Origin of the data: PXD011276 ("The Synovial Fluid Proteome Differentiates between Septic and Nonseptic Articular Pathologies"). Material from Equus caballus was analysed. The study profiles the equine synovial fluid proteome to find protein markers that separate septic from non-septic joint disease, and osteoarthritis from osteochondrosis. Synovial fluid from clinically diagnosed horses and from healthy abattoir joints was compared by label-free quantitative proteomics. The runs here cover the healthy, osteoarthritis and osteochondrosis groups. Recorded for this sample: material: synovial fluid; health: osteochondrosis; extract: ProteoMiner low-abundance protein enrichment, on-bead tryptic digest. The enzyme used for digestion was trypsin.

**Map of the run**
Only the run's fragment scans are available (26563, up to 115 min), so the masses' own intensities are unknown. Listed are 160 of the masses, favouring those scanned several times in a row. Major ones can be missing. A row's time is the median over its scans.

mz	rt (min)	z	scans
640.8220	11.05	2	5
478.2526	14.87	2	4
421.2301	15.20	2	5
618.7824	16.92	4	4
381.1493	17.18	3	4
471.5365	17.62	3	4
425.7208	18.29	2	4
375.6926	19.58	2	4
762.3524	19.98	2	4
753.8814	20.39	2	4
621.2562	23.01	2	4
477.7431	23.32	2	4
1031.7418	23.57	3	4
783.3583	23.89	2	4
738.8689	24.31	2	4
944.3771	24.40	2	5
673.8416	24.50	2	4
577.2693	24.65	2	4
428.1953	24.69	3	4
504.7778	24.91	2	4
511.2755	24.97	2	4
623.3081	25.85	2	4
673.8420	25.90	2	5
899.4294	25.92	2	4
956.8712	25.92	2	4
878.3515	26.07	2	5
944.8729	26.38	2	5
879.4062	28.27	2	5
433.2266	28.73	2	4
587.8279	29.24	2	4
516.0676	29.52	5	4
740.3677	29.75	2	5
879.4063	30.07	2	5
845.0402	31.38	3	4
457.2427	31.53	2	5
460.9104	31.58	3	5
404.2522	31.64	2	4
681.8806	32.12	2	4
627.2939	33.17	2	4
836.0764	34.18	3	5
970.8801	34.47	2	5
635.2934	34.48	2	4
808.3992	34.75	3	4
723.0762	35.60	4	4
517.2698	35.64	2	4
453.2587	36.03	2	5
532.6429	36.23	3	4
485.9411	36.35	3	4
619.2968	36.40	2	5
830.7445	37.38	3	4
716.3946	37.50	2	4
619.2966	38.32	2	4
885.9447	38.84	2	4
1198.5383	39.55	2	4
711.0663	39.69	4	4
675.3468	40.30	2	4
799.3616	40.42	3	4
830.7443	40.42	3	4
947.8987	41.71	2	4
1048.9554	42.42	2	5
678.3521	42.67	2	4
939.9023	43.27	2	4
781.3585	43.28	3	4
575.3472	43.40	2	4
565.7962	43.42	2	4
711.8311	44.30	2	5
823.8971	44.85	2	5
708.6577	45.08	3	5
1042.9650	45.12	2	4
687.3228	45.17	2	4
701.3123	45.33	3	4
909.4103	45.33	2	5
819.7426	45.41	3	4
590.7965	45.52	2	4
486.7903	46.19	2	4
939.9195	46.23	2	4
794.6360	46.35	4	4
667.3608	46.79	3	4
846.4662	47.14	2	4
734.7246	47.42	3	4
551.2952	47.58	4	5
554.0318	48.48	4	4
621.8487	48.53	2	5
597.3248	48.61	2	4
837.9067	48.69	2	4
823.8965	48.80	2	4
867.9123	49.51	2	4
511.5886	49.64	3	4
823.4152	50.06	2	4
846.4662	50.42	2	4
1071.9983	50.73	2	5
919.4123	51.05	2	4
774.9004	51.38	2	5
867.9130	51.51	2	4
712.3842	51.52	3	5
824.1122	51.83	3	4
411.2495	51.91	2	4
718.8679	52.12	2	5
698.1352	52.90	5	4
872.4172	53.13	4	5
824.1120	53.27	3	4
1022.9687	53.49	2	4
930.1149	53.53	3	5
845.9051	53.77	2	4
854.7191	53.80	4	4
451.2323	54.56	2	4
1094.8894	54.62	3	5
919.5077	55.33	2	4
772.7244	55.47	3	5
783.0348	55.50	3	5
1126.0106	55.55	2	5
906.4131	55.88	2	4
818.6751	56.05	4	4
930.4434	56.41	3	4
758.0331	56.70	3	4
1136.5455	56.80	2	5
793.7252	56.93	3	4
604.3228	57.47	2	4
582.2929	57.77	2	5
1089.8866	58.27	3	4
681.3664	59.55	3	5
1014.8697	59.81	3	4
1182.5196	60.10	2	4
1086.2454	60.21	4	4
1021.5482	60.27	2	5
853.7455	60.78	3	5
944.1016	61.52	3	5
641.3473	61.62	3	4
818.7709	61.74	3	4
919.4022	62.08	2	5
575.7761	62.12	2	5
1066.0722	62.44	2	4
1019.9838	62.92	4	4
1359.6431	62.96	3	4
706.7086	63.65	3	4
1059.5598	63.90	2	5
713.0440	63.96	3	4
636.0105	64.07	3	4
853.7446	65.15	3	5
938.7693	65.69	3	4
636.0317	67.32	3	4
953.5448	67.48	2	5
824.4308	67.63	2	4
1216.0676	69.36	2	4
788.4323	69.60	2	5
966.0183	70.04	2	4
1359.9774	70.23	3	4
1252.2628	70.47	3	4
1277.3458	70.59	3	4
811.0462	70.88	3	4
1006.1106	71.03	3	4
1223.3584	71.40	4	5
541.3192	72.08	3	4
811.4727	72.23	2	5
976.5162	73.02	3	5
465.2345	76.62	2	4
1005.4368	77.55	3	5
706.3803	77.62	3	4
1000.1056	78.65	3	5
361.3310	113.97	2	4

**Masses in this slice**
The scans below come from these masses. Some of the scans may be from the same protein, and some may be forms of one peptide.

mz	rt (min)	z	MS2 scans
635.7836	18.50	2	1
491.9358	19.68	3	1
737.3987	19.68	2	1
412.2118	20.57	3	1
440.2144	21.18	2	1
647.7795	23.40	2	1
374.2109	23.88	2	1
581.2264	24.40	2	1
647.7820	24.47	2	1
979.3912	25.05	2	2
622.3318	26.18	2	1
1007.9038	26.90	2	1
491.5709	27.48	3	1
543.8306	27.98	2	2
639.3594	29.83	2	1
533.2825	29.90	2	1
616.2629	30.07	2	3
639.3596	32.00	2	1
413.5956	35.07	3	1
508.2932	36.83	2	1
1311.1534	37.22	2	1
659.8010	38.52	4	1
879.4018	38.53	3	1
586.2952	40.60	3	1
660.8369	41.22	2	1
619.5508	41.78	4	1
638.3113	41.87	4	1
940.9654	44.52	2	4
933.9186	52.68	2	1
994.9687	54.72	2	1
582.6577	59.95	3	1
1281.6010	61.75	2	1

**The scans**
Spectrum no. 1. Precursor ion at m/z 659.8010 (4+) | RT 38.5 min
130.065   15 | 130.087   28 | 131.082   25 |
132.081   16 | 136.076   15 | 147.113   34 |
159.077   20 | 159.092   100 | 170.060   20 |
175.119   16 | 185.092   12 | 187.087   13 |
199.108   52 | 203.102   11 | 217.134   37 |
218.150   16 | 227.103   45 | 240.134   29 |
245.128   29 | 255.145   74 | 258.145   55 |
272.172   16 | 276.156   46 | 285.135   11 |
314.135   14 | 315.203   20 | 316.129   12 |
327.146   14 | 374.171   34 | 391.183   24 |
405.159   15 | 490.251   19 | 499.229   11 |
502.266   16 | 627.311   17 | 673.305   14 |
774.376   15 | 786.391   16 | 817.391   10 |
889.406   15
Call: GTWEKPFEPESTTEQDFHVDEK
Confidence: 90%
Protein: a variant or close relative of Serpin family A member 1 (SERPINA1, A0A5F5PRE7)
Assignments:
imm. W: 159.092
y2-18: 258.145
internal EP-28: 199.108
y2: 276.156
internal EP: 227.103
internal PF-28: 217.134
y1: 147.113
internal PFE: 374.171
internal PF: 245.128
y1-17: 130.087
a2: 131.082
y3: 391.183
b2: 159.077
y4: 490.251
y5: 627.311
internal EKPF: 502.266
y6: 774.376
y7: 889.406
b3-18: 327.146
internal PES: 314.135
y3-18^2: 187.087
internal WE: 316.129
internal TT-18: 185.092
internal DFHV: 499.229
internal TT: 203.102
internal FH: 285.135

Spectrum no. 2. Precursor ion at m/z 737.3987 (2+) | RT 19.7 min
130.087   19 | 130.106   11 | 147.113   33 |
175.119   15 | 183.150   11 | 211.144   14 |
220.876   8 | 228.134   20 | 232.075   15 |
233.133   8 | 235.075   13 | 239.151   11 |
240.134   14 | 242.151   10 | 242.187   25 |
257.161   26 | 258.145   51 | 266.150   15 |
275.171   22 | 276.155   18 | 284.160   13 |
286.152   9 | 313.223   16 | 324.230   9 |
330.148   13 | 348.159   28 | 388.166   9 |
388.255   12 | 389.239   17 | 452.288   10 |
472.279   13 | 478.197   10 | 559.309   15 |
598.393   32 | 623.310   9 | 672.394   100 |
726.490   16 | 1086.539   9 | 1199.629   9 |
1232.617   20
Call: LKAC[Carbamidomethyl]C[Carbamidomethyl]DKPLLQK
Confidence: 99%
Protein: Albumin (ALB, P35747)
Assignments:
y2-17: 258.145
y1: 147.113
y5: 598.393
y2-18: 257.161
b2: 242.187
y2: 275.171
y10: 1232.617
y1-17: 130.087
b3: 313.223
y6: 726.490
y3: 388.255
internal PLLQ: 452.288
internal PLL: 324.230
b10: 1199.629
b9: 1086.539

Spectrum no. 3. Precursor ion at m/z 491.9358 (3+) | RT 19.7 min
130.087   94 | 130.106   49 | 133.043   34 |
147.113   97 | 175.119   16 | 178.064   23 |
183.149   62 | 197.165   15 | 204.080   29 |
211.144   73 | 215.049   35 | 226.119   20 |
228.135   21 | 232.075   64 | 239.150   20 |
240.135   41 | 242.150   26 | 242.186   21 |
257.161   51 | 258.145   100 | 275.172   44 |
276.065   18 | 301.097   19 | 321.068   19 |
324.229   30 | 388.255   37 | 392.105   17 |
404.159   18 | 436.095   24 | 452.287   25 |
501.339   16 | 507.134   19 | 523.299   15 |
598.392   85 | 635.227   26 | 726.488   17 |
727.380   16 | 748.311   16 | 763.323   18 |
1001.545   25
The same neutral mass as scan 2, at another charge and at about the same time. Recurring here: scan 2's b2, y1, y2, y3, y5 and y6.
Call: LKAC[Carbamidomethyl]C[Carbamidomethyl]DKPLLQK
Confidence: 99%
Protein: Albumin (ALB, P35747)
Assignments:
y2-17: 258.145
y1: 147.113
y1-17: 130.087
y5: 598.392
y2-18: 257.161
y2: 275.172
y3: 388.255
imm. C(cam): 133.043
internal PLL: 324.229
y8: 1001.545
internal PLLQ: 452.287
internal C[Carbamidomethyl]C[Carbamidomethyl]D: 436.095
b2: 242.186
internal AC[Carbamidomethyl]C[Carbamidomethyl]D: 507.134
internal C[Carbamidomethyl]DK: 404.159
internal AC[Carbamidomethyl]C[Carbamidomethyl]: 392.105
y6: 726.488
y4: 501.339
b6: 748.311

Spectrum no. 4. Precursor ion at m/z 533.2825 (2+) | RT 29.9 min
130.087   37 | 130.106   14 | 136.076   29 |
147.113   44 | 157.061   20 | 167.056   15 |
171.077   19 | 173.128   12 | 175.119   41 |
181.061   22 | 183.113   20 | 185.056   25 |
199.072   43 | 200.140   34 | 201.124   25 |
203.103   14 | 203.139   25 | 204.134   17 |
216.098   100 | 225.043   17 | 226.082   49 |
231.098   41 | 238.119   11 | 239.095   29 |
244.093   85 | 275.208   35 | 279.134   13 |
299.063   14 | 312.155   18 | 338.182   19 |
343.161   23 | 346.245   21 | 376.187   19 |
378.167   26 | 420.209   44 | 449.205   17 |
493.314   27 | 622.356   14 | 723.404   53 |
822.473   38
Call: NEVTEFAKK
Confidence: 99%
Protein: Albumin (ALB, P35747)
Assignments:
a2: 216.098
b2: 244.093
y6: 723.404
b2-18: 226.082
y1: 147.113
internal TE: 231.098
y7: 822.473
y1-17: 130.087
y2: 275.208
internal AK: 200.140
y4: 493.314
internal TEF: 378.167
internal VT: 201.124
b3: 343.161
y3: 346.245
internal VT-18: 183.113
internal TEFA: 449.205
internal TE-28: 203.103
y5: 622.356
internal VT-28: 173.128

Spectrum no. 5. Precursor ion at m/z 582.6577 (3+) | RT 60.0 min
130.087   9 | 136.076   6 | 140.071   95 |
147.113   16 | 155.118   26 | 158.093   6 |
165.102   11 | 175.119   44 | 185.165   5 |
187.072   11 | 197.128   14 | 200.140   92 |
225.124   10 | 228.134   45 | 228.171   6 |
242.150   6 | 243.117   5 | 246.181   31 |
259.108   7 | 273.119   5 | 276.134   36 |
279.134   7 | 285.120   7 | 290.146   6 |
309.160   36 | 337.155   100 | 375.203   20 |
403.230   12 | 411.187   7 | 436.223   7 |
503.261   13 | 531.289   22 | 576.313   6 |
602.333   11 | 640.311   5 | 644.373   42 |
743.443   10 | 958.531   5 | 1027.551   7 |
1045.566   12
Call: [Carbamidomethyl]-GIFQVVSGGTVLQLDR
Confidence: 75%
Protein: Complement C1q subcomponent subunit A (C1QA, A0A9L0RPF6), if the peptide is right
Assignments:
a2: 200.140
b2: 228.134
y1: 175.119
y5: 644.373
internal FQ: 276.134
y4: 531.289
b3: 375.203
b4: 503.261
y10: 1045.566
y3: 403.230
b5: 602.333
y6: 743.443
y10-18: 1027.551
internal LQ: 242.150
y1-17: 158.093
y2: 290.146
y9: 958.531
y2-17: 273.119

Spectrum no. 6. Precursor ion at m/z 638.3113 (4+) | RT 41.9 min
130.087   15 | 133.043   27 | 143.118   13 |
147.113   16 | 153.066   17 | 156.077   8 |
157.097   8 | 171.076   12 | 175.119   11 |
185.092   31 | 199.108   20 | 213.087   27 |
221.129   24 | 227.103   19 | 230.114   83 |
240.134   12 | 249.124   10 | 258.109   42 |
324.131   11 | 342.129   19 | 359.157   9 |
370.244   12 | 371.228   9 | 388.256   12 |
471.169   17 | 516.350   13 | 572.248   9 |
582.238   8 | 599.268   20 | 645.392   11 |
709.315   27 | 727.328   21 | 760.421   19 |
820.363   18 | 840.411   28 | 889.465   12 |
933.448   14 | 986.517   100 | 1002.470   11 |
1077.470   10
Call: [Carbamidomethyl]-AETFTFHADIC[Carbamidomethyl]TLPEDEKQIK
Confidence: 65%
Lower-ranked matches: AE[Carbamidomethyl]TFTFHADIC[Carbamidomethyl]TLPEDEKQIK (5%)
The doubt is over which residue is modified.
Protein: Albumin (ALB, P35747), if the peptide is right
Assignments (first sequence):
y8: 986.517
a2: 230.114
b2: 258.109
imm. C(cam): 133.043
internal TF-28: 221.129
internal PEDEKQ: 727.328
internal PEDEK: 599.268
internal PE-28: 199.108
y6: 760.421
internal PE: 227.103
internal PED: 342.129
internal PEDE: 471.169
y1: 147.113
y1-17: 130.087
y4: 516.350
y7: 889.465
y3-18: 370.244
y3: 388.256
internal HAD: 324.131
y5: 645.392
internal TF: 249.124
b9: 1077.470
b3: 359.157
y3-17: 371.228

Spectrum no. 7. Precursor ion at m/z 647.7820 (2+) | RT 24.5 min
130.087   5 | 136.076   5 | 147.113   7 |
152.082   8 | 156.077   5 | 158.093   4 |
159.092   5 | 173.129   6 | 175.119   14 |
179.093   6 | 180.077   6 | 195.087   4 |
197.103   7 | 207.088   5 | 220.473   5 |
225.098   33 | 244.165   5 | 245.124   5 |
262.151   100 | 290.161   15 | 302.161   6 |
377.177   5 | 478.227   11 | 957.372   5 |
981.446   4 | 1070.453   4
Call: HSLGFC[Carbamidomethyl]DTN[Deamidated]SR
Confidence: 90%
Protein: Complement C1q subcomponent subunit A (C1QA, A0A9L0RPF6)
Assignments:
y2: 262.151
b2: 225.098
y1: 175.119
y4: 478.227
a2: 197.103
y8: 957.372
b2-18: 207.088
y2-17: 245.124
y3: 377.177
y9: 1070.453
y1-17: 158.093

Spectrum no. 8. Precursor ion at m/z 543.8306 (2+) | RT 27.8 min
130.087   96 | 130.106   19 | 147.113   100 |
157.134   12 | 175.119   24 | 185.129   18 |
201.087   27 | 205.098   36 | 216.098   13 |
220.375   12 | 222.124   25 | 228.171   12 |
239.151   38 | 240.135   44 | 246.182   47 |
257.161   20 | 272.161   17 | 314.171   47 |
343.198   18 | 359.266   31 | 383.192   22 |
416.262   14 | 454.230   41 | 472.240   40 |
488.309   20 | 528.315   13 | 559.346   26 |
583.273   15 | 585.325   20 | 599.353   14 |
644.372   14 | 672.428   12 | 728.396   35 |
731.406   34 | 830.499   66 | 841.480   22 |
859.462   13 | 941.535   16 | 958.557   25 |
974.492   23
Call: KQSALAELVK
Confidence: 99%
Protein: Albumin (ALB, P35747)
Assignments:
y1: 147.113
y1-17: 130.087
y8: 830.499
y2: 246.182
internal LAE: 314.171
b2-17: 240.135
b2-18: 239.151
b7: 728.396
y3: 359.266
internal AE: 201.087
y5: 559.346
y9: 958.557
b8: 841.480
y4: 488.309
b2: 257.161
internal SALA: 343.198
internal AL: 185.129
internal SAL: 272.161
y9-17: 941.535
b6: 599.353
b5: 528.315
internal QS: 216.098
internal AL-28: 157.134
y2-18: 228.171
y6: 672.428
Likely also present: IDQSVEQLR (2+), giving y1 175.119, y3 416.262, y5 644.372, y6 731.406, y7 859.462, y8 974.492

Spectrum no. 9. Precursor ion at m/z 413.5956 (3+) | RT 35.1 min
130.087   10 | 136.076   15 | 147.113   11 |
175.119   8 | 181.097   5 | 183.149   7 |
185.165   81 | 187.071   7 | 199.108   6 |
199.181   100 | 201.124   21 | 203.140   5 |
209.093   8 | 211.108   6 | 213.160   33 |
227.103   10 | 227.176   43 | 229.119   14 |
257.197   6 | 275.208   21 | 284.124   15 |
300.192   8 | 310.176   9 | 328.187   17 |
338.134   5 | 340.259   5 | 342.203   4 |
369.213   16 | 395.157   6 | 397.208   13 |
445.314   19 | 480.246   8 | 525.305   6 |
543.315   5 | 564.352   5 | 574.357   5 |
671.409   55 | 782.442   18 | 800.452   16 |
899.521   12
Call: LLLVEPEGIKK
Confidence: 99%
Protein: Alpha-2-macroglobulin (A2M, F6QAD8)
Assignments:
a2: 199.181
internal LV-28: 185.165
y6: 671.409
b2: 227.176
internal LV: 213.160
y2: 275.208
internal VE-28: 201.124
y4: 445.314
y7-18: 782.442
y7: 800.452
internal PEG: 284.124
internal VE: 229.119
internal PEGI: 397.208
y8: 899.521
y1: 147.113
y1-17: 130.087
internal EP: 227.103
internal EP-18: 209.093
internal EG: 187.071
internal VE-18: 211.108
internal PEGIK: 525.305
internal EP-28: 199.108
y2-18: 257.197
y5: 574.357
b3: 340.259
internal LVE: 342.203

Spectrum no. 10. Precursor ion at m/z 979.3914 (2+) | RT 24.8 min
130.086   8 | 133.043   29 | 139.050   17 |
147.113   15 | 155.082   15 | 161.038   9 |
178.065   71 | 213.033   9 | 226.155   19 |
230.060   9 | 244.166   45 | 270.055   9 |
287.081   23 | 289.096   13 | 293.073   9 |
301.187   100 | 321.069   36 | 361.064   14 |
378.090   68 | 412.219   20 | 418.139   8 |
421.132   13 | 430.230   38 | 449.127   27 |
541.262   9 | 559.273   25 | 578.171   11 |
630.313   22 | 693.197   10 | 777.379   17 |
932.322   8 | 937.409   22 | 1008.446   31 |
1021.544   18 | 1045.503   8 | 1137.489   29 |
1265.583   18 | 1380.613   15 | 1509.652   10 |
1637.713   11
Call: C[Carbamidomethyl]C[Carbamidomethyl]GAEDKEAC[Carbamidomethyl]FAEEGPK
Confidence: 99%
Protein: a variant or close relative of Albumin (ALB, P35747)
Assignments:
y3: 301.187
b3: 378.090
y2: 244.166
y4: 430.230
b2: 321.069
y9: 1008.446
a1: 133.043
y10: 1137.489
b4: 449.127
y5: 559.273
y8: 937.409
y6: 630.313
y4-18: 412.219
y2-18: 226.155
y11: 1265.583
y7: 777.379
y1: 147.113
y12: 1380.613
internal GP: 155.082
a4: 421.132
internal C[Carbamidomethyl]GA: 289.096
y15: 1637.713
b5: 578.171
b6: 693.197
y13: 1509.652
y5-18: 541.262
a2: 293.073
y1-17: 130.086
b8-18: 932.322
internal C[Carbamidomethyl]GAE: 418.139

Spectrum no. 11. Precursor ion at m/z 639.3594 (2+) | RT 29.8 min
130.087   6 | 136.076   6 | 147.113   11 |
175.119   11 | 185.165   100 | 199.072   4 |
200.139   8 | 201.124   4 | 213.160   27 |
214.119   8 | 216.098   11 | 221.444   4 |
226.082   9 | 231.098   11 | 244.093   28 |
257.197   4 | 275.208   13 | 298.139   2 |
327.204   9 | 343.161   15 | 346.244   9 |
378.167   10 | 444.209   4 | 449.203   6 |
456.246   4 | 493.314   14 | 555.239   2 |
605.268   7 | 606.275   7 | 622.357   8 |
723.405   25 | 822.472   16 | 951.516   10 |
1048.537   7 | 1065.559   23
Against scan 4, the neutral mass is about 212.15 Da heavier. The peaks in common include scan 4's y1, y2, y3, y4, y5, y6 and y7. Shifted by that mass: scan 4's b2 to 456.246 (b4 here).
Call: LVNEVTEFAKK
Confidence: 99%
Protein: Albumin (ALB, P35747)
Assignments:
a2: 185.165
internal NE: 244.093
b2: 213.160
y6: 723.405
y9: 1065.559
y7: 822.472
internal VNE: 343.161
y4: 493.314
y2: 275.208
y1: 147.113
internal TE: 231.098
internal NE-28: 216.098
internal TEF: 378.167
y8: 951.516
y3: 346.244
internal NE-18: 226.082
b3: 327.204
y5: 622.357
internal AK: 200.139
internal VN: 214.119
y9-17: 1048.537
internal TEFA: 449.203
y1-17: 130.087
y2-18: 257.197
b4: 456.246
internal NEVT: 444.209
internal VT: 201.124

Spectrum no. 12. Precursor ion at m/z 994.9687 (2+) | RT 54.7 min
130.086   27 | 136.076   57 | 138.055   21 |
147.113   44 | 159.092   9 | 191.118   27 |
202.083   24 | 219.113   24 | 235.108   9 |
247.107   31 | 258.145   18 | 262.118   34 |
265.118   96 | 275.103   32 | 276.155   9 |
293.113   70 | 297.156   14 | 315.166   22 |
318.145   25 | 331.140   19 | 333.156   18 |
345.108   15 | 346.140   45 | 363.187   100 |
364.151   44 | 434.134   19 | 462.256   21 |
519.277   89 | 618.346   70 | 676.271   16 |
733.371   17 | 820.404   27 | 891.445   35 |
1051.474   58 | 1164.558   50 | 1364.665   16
Call: EYAFNSLLC[Carbamidomethyl]ASDVGVSEK
Confidence: 99%
Protein: Alpha-2-macroglobulin (A2M, F6QAD8)
Assignments:
y3: 363.187
a2: 265.118
y5: 519.277
b2: 293.113
y6: 618.346
y10: 1051.474
imm. Y: 136.076
y11: 1164.558
b3-18: 346.140
y1: 147.113
b3: 364.151
y9: 891.445
internal FN: 262.118
b2-18: 275.103
internal AF-28: 191.118
y8: 820.404
y1-17: 130.086
internal AF: 219.113
internal NS: 202.083
internal NSL: 315.166
y4: 462.256
internal C[Carbamidomethyl]ASD: 434.134
y2-18: 258.145
internal AFN: 333.156
y7: 733.371
y13: 1364.665
internal NSL-18: 297.156
y2: 276.155
internal YA: 235.108

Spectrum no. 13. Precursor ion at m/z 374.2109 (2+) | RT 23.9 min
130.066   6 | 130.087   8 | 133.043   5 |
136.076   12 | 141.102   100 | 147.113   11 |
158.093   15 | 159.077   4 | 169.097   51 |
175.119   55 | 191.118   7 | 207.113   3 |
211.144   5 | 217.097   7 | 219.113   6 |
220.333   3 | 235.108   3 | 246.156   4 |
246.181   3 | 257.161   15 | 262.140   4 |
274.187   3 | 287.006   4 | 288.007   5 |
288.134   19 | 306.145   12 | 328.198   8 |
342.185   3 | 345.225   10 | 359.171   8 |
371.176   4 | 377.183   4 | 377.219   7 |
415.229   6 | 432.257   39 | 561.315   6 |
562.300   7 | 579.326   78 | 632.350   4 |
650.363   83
Call: PAFSAVR
Confidence: 99%
Protein: Complement C1q subcomponent subunit A (C1QA, A0A9L0RPF6)
Assignments:
a2: 141.102
y6: 650.363
y5: 579.326
y1: 175.119
b2: 169.097
y4: 432.257
internal AFS-18: 288.134
y2-17: 257.161
y1-17: 158.093
internal AFS: 306.145
y3: 345.225
y3-17: 328.198
internal FS-18: 217.097
internal AF-28: 191.118
y5-17: 562.300
y5-18: 561.315
internal AF: 219.113
y4-17: 415.229
internal AFSA: 377.183
y6-18: 632.350
internal SA: 159.077
internal FS-28: 207.113
y2: 274.187
internal FS: 235.108

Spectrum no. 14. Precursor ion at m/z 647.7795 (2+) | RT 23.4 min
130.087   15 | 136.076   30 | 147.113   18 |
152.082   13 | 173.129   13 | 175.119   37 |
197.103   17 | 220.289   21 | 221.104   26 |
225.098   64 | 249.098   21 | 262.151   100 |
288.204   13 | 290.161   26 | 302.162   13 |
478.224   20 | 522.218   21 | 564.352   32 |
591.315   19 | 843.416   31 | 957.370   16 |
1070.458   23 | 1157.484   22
Same precursor as scan 7. Recurring here: that scan's b2, y1, y2, y4, y8 and y9.
Call: HSLGFC[Carbamidomethyl]DTN[Deamidated]SR
Confidence: 99%
Protein: Complement C1q subcomponent subunit A (C1QA, A0A9L0RPF6)
Assignments:
y2: 262.151
b2: 225.098
y1: 175.119
y9: 1070.458
y10: 1157.484
y4: 478.224
a2: 197.103
y8: 957.370

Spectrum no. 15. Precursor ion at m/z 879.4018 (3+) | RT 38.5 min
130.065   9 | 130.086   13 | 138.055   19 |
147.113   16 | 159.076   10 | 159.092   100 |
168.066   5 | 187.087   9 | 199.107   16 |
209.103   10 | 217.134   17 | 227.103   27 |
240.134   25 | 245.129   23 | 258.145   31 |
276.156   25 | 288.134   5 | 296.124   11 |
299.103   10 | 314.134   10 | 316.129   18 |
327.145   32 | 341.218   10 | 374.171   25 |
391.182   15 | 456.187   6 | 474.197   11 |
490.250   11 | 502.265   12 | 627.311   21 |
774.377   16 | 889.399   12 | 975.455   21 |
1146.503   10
The same neutral mass as scan 1, in a different charge state and at about the same time. Recurring here: that scan's b2, y1, y2, y3, y4, y5, y6 and y7.
Call: GTWEKPFEPESTTEQDFHVDEK
Confidence: 99%
Protein: a variant or close relative of Serpin family A member 1 (SERPINA1, A0A5F5PRE7)
Assignments:
imm. W: 159.092
b3-18: 327.145
y2-18: 258.145
internal EP: 227.103
y2: 276.156
internal PFE: 374.171
internal PF: 245.129
y5: 627.311
b8: 975.455
internal WE: 316.129
internal PF-28: 217.134
y6: 774.377
internal EP-28: 199.107
y1: 147.113
y3: 391.182
y1-17: 130.086
internal EKPF: 502.265
y7: 889.399
y4: 490.250
b4: 474.197
internal PES-18: 296.124
y9: 1146.503
internal PES: 314.134
b2: 159.076
y3-18^2: 187.087
b4-18: 456.187
internal TW: 288.134

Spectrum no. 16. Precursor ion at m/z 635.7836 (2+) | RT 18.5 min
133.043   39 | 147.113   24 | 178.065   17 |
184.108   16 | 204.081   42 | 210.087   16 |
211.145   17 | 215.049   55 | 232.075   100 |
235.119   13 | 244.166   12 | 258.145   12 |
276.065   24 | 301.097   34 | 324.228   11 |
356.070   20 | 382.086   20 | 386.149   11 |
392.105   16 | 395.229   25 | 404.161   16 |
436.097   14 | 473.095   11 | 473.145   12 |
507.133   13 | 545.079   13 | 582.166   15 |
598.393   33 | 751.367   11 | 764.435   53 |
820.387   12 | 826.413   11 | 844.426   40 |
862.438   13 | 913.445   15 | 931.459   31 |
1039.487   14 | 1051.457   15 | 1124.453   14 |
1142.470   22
Against scan 3, the neutral mass is about 203.23 Da lighter. Shared peaks include scan 3's y1 and y5. Shifted by that mass: that scan's b6 to 545.079 (b4 here).
Call: AC[Carbamidomethyl]C[Carbamidomethyl]DKPLLQK with a calcium ion in place of two protons (+37.947 Da); the site is not settled
Confidence: 90%
Protein: Albumin (ALB, P35747)
Assignments:
b2: 232.075
a2: 204.081
imm. C(cam): 133.043
y5: 598.393
y1: 147.113
b3: 392.105
y8: 1039.487
b9: 1124.453
b4: 545.079
y7-17: 862.438
y2-17: 258.145
internal PLL: 324.228

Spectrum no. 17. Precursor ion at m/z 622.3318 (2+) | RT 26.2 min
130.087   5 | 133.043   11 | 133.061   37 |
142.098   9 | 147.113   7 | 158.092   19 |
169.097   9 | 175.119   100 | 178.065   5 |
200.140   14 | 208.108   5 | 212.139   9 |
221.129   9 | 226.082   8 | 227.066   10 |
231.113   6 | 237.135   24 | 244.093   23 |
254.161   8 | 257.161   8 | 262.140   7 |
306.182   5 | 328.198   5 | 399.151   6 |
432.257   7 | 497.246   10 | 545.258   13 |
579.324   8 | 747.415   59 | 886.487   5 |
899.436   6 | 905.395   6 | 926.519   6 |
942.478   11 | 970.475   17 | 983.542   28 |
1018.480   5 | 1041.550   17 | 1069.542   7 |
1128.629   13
Against scan 13, this peptide measures about 496.24 Da heavier. Recurring here: that scan's y1, y4 and y5.
Call: DQPRPAFSAVR
Confidence: 99%
Protein: Complement C1q subcomponent subunit A (C1QA, A0A9L0RPF6)
Assignments:
y1: 175.119
y7: 747.415
y9-17: 983.542
b2: 244.093
y1-17: 158.092
a10: 1041.550
b9: 970.475
y10: 1128.629
a9: 942.478
b4: 497.246
b2-17: 227.066
internal PA: 169.097
internal PR: 254.161
b2-18: 226.082
y2-17: 257.161
y5: 579.324
y4: 432.257
b10: 1069.542
b8: 899.436
y3-17: 328.198
y8-17: 886.487

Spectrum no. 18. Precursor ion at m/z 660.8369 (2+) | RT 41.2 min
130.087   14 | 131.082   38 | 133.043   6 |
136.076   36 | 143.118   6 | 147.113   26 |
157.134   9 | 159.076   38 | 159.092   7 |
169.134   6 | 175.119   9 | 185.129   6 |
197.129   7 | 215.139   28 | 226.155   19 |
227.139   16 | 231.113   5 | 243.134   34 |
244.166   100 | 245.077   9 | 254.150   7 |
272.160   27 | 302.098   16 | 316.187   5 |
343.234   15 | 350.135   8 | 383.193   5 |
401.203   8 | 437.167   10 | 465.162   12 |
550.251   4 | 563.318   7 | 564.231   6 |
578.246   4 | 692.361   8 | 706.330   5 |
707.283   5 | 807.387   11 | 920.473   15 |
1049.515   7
Call: SALELDEGYVPK
Confidence: 99%
Protein: Albumin (ALB, P35747)
Assignments:
y2: 244.166
a2: 131.082
b2: 159.076
imm. Y: 136.076
internal LE: 243.134
internal LE-28: 215.139
b3: 272.160
y1: 147.113
y2-18: 226.155
y2-17: 227.139
internal DEG: 302.098
y8: 920.473
y3: 343.234
y1-17: 130.087
internal DEGY: 465.162
y7: 807.387
internal DE: 245.077
internal AL-28: 157.134
y6: 692.361
internal EGY: 350.135
b4: 401.203
y9: 1049.515
b3-18: 254.150
internal VP: 197.129
y5: 563.318
internal AL: 185.129
internal VP-28: 169.134
b4-18: 383.193

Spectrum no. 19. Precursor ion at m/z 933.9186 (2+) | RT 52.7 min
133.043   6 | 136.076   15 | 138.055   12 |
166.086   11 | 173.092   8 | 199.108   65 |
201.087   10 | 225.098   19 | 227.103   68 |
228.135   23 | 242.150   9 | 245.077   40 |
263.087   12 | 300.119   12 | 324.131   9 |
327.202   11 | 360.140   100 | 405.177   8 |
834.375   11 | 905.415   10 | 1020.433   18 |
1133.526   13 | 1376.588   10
Call: AETFTFHADIC[Carbamidomethyl]TLPED
Confidence: 90%
Protein: Albumin (ALB, P35747)
Assignments:
y3: 360.140
internal PE: 227.103
internal PE-28: 199.108
y2-18: 245.077
b9: 1020.433
b10: 1133.526
y2: 263.087
b7: 834.375
b2: 201.087
b8: 905.415
b12-18: 1376.588
internal HAD: 324.131
a2: 173.092
imm. C(cam): 133.043

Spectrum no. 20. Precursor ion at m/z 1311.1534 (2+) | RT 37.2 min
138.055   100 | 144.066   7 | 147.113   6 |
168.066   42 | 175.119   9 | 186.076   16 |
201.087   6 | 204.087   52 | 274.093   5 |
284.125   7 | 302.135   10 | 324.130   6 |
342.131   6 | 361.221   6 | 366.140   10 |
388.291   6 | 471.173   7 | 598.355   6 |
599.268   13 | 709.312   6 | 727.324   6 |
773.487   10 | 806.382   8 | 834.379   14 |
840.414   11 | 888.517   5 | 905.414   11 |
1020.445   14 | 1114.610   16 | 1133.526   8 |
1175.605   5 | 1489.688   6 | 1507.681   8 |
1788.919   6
Relative to scan 19, this peptide measures about 754.47 Da heavier. Recurring here: that scan's b2, b7, b8, b9 and b10. Moved by the same mass: scan 19's y3 to 1114.610 (y9 here).
Call: AETFTFHADIC[Carbamidomethyl]TLPEDEKQIKK
Confidence: 99%
Protein: Albumin (ALB, P35747)
Assignments:
y9: 1114.610
b7: 834.379
b9: 1020.445
internal PEDEK: 599.268
b8: 905.414
y6: 773.487
b3: 302.135
b10: 1133.526
b13: 1507.681
a7: 806.382
b3-18: 284.125
internal PEDE: 471.173
internal HAD: 324.130
internal PEDEKQ: 727.324
b2: 201.087
b13-18: 1489.688
y1: 147.113
y3: 388.291
internal PED: 342.131
y7: 888.517

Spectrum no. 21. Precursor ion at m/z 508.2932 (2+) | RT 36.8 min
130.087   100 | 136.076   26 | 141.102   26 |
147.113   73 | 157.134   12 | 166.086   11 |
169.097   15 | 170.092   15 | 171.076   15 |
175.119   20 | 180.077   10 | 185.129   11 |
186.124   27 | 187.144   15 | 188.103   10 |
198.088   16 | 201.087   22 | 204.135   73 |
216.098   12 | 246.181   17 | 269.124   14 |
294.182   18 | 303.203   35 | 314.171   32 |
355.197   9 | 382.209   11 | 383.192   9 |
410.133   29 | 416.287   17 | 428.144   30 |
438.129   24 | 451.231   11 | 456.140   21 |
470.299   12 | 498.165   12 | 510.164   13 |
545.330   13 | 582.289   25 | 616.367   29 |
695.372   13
Call: QSALAELVK[Carbamidomethyl]
Confidence: 65%
Protein: Albumin (ALB, P35747), if the peptide is right
Assignments:
y1: 204.135
y2: 303.203
internal LAE: 314.171
y5: 616.367
y1-18: 186.124
b6-18: 582.289
y3: 416.287
b2-18: 198.088
b3-18: 269.124
y4: 545.330
b7-18: 695.372
b2: 216.098
b4-18: 382.209
a2: 188.103
b4-17: 383.192

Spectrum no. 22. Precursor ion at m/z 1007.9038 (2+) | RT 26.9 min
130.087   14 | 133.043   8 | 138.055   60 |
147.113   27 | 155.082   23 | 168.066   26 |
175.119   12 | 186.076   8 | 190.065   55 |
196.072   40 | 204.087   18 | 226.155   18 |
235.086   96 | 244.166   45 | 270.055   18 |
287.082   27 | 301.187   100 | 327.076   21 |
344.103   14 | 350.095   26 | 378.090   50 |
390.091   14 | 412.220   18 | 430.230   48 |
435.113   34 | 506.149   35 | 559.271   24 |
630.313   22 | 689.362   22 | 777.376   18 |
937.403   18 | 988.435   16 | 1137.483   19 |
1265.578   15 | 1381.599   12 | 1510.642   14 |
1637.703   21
Relative to scan 10, this peptide measures about 57.02 Da heavier. Recurring here: scan 10's y4, y5, y6, y7, y8, y10, y11 and y15. Moved by the same mass: that scan's b2 to 378.090, b3 to 435.113, b4 to 506.149.
Call: [Carbamidomethyl]-C[Carbamidomethyl]C[Carbamidomethyl]GAEDKEAC[Carbamidomethyl]FAEEGPK
Confidence: 90%
Protein: a variant or close relative of Albumin (ALB, P35747)
Assignments:
y3: 301.187
a1: 190.065
b2: 378.090
y4: 430.230
y2: 244.166
b4: 506.149
b3: 435.113
y1: 147.113
a2: 350.095
y5: 559.271
internal GP: 155.082
y6: 630.313
y15: 1637.703
y10: 1137.483
y4-18: 412.220
y8: 937.403
y2-18: 226.155
y7: 777.376
y11: 1265.578
y1-17: 130.087
imm. C(cam): 133.043

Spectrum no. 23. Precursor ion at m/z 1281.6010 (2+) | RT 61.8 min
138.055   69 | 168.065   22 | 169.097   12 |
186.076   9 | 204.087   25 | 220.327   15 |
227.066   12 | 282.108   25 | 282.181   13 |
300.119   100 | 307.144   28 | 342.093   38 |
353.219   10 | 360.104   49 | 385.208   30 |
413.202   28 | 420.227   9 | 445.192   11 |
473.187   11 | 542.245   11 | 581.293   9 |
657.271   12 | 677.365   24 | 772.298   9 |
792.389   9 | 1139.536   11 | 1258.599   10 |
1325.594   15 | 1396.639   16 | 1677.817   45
Call: EDDLPSDLPALAADFAEDKEIC[Carbamidomethyl]K
Confidence: 99%
Protein: Albumin (ALB, P35747)
Assignments:
internal PSD: 300.119
b3: 360.104
y15: 1677.817
b3-18: 342.093
y2: 307.144
internal DLPS: 413.202
internal PSD-18: 282.108
y5: 677.365
y12: 1396.639
y11: 1325.594
internal LPA: 282.181
b2-18: 227.066
internal PA: 169.097
b6: 657.271
y9: 1139.536
a4: 445.192
b4: 473.187
internal PALA: 353.219
b7: 772.298
y3: 420.227
y6: 792.389
internal PSDLPA: 581.293

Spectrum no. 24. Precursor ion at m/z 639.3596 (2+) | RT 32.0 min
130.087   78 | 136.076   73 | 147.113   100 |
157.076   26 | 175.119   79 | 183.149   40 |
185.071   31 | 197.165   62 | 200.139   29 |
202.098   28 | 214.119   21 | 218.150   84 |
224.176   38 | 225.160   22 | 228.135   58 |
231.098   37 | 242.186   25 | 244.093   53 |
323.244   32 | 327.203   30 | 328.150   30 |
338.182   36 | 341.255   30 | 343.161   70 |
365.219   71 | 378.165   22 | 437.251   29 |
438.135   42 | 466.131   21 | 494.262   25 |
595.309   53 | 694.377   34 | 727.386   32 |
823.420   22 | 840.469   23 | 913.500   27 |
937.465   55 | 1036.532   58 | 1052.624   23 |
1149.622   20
Call: KLVNEVTEFAK
Confidence: 99%
Protein: Albumin (ALB, P35747)
Assignments:
y1: 147.113
y2: 218.150
y1-17: 130.087
y3: 365.219
internal VNE: 343.161
y9: 1036.532
y8: 937.465
y5: 595.309
internal NE: 244.093
b2-18: 224.176
internal TE: 231.098
y6: 694.377
b3-18: 323.244
b3: 341.255
internal LVN: 327.203
y2-18: 200.139
b8: 913.500
b2: 242.186
y4: 494.262
y7: 823.420
b2-17: 225.160
internal TEF: 378.165
internal VN: 214.119
y10: 1149.622

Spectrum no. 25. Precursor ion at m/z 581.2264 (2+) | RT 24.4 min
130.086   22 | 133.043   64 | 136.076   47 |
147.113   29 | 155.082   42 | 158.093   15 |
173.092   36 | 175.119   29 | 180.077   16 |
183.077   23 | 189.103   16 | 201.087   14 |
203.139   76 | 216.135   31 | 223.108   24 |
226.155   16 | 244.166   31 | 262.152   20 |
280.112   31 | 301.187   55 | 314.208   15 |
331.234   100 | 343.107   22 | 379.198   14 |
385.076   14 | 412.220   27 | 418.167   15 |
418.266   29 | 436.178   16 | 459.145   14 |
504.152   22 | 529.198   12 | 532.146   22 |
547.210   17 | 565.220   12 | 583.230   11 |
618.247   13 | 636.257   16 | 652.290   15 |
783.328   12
Relative to scan 10, this peptide measures about 796.33 Da lighter. The peaks in common include that scan's y1, y2 and y3.
Call: EAC[Carbamidomethyl]FAEEGPK + an aluminium ion in place of three protons (+23.958 Da) (site open)
Confidence: 90%
Protein: Albumin (ALB, P35747)
Assignments:
imm. C(cam): 133.043
y3: 301.187
a2: 173.092
y2: 244.166
y1: 147.113
b2-18: 183.077
y1-17: 130.086
b3-18: 343.107
y2-18: 226.155
y4-18: 436.178
y6-18: 636.257
b2: 201.087
y5-18: 565.220
y7-18: 783.328
y5: 583.230

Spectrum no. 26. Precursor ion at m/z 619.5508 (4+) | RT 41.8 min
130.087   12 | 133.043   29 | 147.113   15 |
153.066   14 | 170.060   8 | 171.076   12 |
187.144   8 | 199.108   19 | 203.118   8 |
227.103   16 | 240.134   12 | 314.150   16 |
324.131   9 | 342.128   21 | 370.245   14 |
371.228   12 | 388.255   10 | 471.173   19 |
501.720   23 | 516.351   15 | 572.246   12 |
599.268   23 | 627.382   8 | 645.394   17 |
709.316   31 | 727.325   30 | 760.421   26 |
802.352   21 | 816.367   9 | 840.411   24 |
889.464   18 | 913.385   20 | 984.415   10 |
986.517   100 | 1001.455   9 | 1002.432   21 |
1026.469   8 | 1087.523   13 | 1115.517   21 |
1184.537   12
Call: AETFT[Dehydrated]FHADIC[Carbamidomethyl]TLPEDEKQIK
Confidence: 30%
Lower-ranked matches: AE[Dehydrated]TFTFHADIC[Carbamidomethyl]TLPEDEKQIK (20%); AET[Dehydrated]FTFHADIC[Carbamidomethyl]TLPEDEKQIK (20%); AETFTFHAD[Dehydrated]IC[Carbamidomethyl]TLPEDEKQIK (10%)
The doubt is over which residue is modified.
Protein: Albumin (ALB, P35747)
Assignments (first sequence):
y8: 986.517
internal PEDEKQ: 727.325
imm. C(cam): 133.043
y6: 760.421
internal PEDEK: 599.268
b9^2: 501.720
b9: 1002.432
internal PED: 342.128
b10: 1115.517
internal PE-28: 199.108
internal PEDE: 471.173
y7: 889.464
y5: 645.394
internal PE: 227.103
y1: 147.113
y4: 516.351
y3-18: 370.245
a10: 1087.523
y3-17: 371.228
y1-17: 130.087
y3: 388.255
b9-18: 984.415
internal HAD: 324.131
b7: 816.367
y5-18: 627.382

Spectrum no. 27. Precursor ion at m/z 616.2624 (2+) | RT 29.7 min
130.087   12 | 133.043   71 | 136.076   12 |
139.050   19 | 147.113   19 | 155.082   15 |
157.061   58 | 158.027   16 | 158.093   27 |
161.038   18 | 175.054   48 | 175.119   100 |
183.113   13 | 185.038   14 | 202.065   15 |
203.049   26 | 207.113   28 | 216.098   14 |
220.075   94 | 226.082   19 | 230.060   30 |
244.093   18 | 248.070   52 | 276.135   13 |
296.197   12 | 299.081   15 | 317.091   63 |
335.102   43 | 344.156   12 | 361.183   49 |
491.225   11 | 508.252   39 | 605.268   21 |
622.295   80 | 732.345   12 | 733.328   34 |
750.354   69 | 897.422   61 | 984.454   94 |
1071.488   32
Call: C[Carbamidomethyl]SSFQNFGER
Confidence: 99%
Protein: Albumin (ALB, P35747)
Assignments:
y1: 175.119
a2: 220.075
y8: 984.454
y5: 622.295
a1: 133.043
y6: 750.354
b3-18: 317.091
y7: 897.422
b2: 248.070
y3: 361.183
b3: 335.102
y4: 508.252
y6-17: 733.328
y9: 1071.488
b2-18: 230.060
y1-17: 158.093
y5-17: 605.268
internal FQ: 276.135
y3-17: 344.156
y6-18: 732.345
y4-17: 491.225

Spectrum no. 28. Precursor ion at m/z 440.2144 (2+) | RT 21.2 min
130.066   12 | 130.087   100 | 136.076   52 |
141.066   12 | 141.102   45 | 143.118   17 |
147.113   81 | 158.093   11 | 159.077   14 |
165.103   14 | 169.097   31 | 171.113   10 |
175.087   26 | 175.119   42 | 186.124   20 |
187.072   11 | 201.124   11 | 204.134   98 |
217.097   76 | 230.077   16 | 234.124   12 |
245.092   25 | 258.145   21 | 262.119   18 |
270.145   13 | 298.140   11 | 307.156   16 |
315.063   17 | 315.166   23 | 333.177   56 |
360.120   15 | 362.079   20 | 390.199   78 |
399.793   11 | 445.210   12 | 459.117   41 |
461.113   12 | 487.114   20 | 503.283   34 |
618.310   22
Call: FNDLGE[Carbamidomethyl]K
Confidence: 70%
Protein: Albumin (ALB, P35747), if the peptide is right
Assignments:
y1-17: 130.087
y1: 147.113
y3: 390.199
y2: 333.177
y4: 503.283
b2-17: 245.092
y2-18: 315.166
y5: 618.310
b2: 262.119
b3-17: 360.120
a2: 234.124

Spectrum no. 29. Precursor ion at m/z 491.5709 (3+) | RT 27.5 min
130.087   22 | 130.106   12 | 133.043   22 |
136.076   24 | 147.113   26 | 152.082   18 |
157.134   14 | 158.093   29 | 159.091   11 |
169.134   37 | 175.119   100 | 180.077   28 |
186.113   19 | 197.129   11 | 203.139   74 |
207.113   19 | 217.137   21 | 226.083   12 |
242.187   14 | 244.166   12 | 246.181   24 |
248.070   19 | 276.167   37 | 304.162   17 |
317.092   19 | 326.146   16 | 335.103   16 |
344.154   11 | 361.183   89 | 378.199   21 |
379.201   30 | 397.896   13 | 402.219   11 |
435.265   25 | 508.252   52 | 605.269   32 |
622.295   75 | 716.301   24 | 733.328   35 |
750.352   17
Compared with scan 27, this peptide measures about 241.18 Da heavier. Recurring here: scan 27's y1, y3, y4, y5 and y6.
Call: LKC[Carbamidomethyl]SSFQNFGER
Confidence: 99%
Protein: Albumin (ALB, P35747)
Assignments:
y1: 175.119
y3: 361.183
y5: 622.295
y4: 508.252
y6-17: 733.328
y5-17: 605.269
y1-17: 158.093
imm. C(cam): 133.043
internal C[Carbamidomethyl]SS-18: 317.092
internal C[Carbamidomethyl]S: 248.070
y6: 750.352
y2: 304.162
internal C[Carbamidomethyl]SS: 335.103
b2: 242.187
y3-17: 344.154
b3: 402.219

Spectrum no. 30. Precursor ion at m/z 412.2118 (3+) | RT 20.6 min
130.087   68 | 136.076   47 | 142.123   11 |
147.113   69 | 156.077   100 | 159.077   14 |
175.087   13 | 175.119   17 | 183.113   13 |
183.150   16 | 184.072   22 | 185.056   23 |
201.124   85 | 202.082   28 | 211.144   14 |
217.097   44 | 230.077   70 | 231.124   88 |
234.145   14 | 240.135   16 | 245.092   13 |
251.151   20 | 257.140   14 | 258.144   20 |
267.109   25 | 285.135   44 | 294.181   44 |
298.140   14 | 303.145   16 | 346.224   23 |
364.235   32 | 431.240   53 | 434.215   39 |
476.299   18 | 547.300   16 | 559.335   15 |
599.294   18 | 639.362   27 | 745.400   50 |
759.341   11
Call: FNDLGEKHFK
Confidence: 99%
Protein: Albumin (ALB, P35747)
Assignments:
y1: 147.113
y1-17: 130.087
y3: 431.240
y6: 745.400
y2: 294.181
y4: 559.335
b2-17: 245.092

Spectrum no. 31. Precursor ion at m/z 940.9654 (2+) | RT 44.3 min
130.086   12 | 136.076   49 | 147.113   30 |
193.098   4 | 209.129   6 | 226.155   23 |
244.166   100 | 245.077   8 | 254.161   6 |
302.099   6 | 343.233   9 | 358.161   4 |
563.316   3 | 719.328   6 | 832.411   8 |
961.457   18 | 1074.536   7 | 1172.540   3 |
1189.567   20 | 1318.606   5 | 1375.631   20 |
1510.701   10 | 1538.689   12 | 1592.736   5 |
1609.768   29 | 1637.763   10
Relative to scan 18, the neutral mass is about 560.26 Da heavier. Recurring here: scan 18's y1, y2, y3 and y5. Shifted by that mass: that scan's b2 to 719.328 (b6 here), b3 to 832.411 (b7 here), b4 to 961.457 (b8 here).
Call: RPC[Carbamidomethyl]FSALELDEGYVPK
Confidence: 99%
Protein: Albumin (ALB, P35747)
Assignments:
y2: 244.166
imm. Y: 136.076
y1: 147.113
y14-18: 1609.768
y2-18: 226.155
b10: 1189.567
b12: 1375.631
b8: 961.457
b13: 1538.689
y1-17: 130.086
b14: 1637.763
a13: 1510.701
y3: 343.233
internal DE: 245.077
b7: 832.411
b9: 1074.536
b6: 719.328
internal DEG: 302.099
b2: 254.161
b11: 1318.606
internal ELD: 358.161
b10-17: 1172.540
y5: 563.316

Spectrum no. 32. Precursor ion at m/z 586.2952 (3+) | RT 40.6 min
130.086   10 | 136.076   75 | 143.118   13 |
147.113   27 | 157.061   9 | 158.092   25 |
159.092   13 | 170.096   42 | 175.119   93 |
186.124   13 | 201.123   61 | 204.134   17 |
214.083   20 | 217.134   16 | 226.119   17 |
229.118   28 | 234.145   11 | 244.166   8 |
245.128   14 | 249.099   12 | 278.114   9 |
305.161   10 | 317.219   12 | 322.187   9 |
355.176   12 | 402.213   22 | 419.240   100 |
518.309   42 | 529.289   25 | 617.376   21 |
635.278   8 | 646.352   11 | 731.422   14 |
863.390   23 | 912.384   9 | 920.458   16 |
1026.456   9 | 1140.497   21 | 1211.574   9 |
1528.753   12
Call: VEADRYEYNVVPFR
Confidence: 99%
Protein: Cartilage intermediate layer protein 2 (CILP2, F7CCP9)
Assignments:
y3: 419.240
y1: 175.119
imm. Y: 136.076
a2: 201.123
y4: 518.309
b2: 229.118
y1-17: 158.092
b7: 863.390
y3-17: 402.213
b9: 1140.497
y5: 617.376
internal PF-28: 217.134
y6: 731.422
internal PF: 245.128
y12: 1528.753
y2-17: 305.161
y2: 322.187
b8: 1026.456
internal YN: 278.114

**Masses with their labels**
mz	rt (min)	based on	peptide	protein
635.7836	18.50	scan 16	AC[Carbamidomethyl]C[Carbamidomethyl]DKPLLQK with a calcium ion in place of two protons (+37.947 Da); the site is not settled	ALB
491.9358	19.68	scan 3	LKAC[Carbamidomethyl]C[Carbamidomethyl]DKPLLQK	ALB
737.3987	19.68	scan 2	LKAC[Carbamidomethyl]C[Carbamidomethyl]DKPLLQK	ALB
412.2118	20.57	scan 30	FNDLGEKHFK	ALB
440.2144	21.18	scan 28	FNDLGE[Carbamidomethyl]K (uncertain)	ALB, if the peptide is right
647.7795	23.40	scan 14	HSLGFC[Carbamidomethyl]DTN[Deamidated]SR	C1QA
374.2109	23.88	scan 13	PAFSAVR	C1QA
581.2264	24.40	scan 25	EAC[Carbamidomethyl]FAEEGPK and an aluminium ion in place of three protons (+23.958 Da), position not fixed by the fragments	ALB
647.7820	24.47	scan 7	HSLGFC[Carbamidomethyl]DTN[Deamidated]SR	C1QA
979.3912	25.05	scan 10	C[Carbamidomethyl]C[Carbamidomethyl]GAEDKEAC[Carbamidomethyl]FAEEGPK	a variant or close relative of ALB
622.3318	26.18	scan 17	DQPRPAFSAVR	C1QA
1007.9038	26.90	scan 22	[Carbamidomethyl]-C[Carbamidomethyl]C[Carbamidomethyl]GAEDKEAC[Carbamidomethyl]FAEEGPK	a variant or close relative of ALB
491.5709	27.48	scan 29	LKC[Carbamidomethyl]SSFQNFGER	ALB
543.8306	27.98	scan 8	KQSALAELVK	ALB
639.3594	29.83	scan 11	LVNEVTEFAKK	ALB
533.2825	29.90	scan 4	NEVTEFAKK	ALB
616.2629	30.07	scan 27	C[Carbamidomethyl]SSFQNFGER	ALB
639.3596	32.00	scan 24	KLVNEVTEFAK	ALB
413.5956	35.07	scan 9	LLLVEPEGIKK	A2M
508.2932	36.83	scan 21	QSALAELVK[Carbamidomethyl] (uncertain)	ALB, if the peptide is right
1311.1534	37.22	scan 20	AETFTFHADIC[Carbamidomethyl]TLPEDEKQIKK	ALB
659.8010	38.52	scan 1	GTWEKPFEPESTTEQDFHVDEK	a variant or close relative of SERPINA1
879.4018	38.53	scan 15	GTWEKPFEPESTTEQDFHVDEK	a variant or close relative of SERPINA1
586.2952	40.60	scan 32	VEADRYEYNVVPFR	CILP2
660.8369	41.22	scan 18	SALELDEGYVPK	ALB
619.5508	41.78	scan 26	AETFT[Dehydrated]FHADIC[Carbamidomethyl]TLPEDEKQIK (site uncertain)	ALB
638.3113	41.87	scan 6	[Carbamidomethyl]-AETFTFHADIC[Carbamidomethyl]TLPEDEKQIK (uncertain)	ALB, if the peptide is right
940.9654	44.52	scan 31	RPC[Carbamidomethyl]FSALELDEGYVPK	ALB
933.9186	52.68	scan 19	AETFTFHADIC[Carbamidomethyl]TLPED	ALB
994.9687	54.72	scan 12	EYAFNSLLC[Carbamidomethyl]ASDVGVSEK	A2M
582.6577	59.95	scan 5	[Carbamidomethyl]-GIFQVVSGGTVLQLDR (uncertain)	C1QA, if the peptide is right
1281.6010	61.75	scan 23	EDDLPSDLPALAADFAEDKEIC[Carbamidomethyl]K	ALB

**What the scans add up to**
- Scans 2, 3, 4, 8, 10, 11, 16, 18, 19, 20, 22, 23, 24, 25, 26, 27, 29, 30 and 31: 17 peptides of Albumin (ALB, P35747) or of its close relatives. Scans 6, 21 and 28 may belong here too.
- Scans 7, 13, 14 and 17: 3 peptides of Complement C1q subcomponent subunit A (C1QA, A0A9L0RPF6). These scans cover residues 186-196 and 260-270 of its 318 residues. Scan 5 may belong here too.
- Scans 9 and 12: 2 peptides of Alpha-2-macroglobulin (A2M, F6QAD8). These scans cover residues 897-925 of its 1467 residues.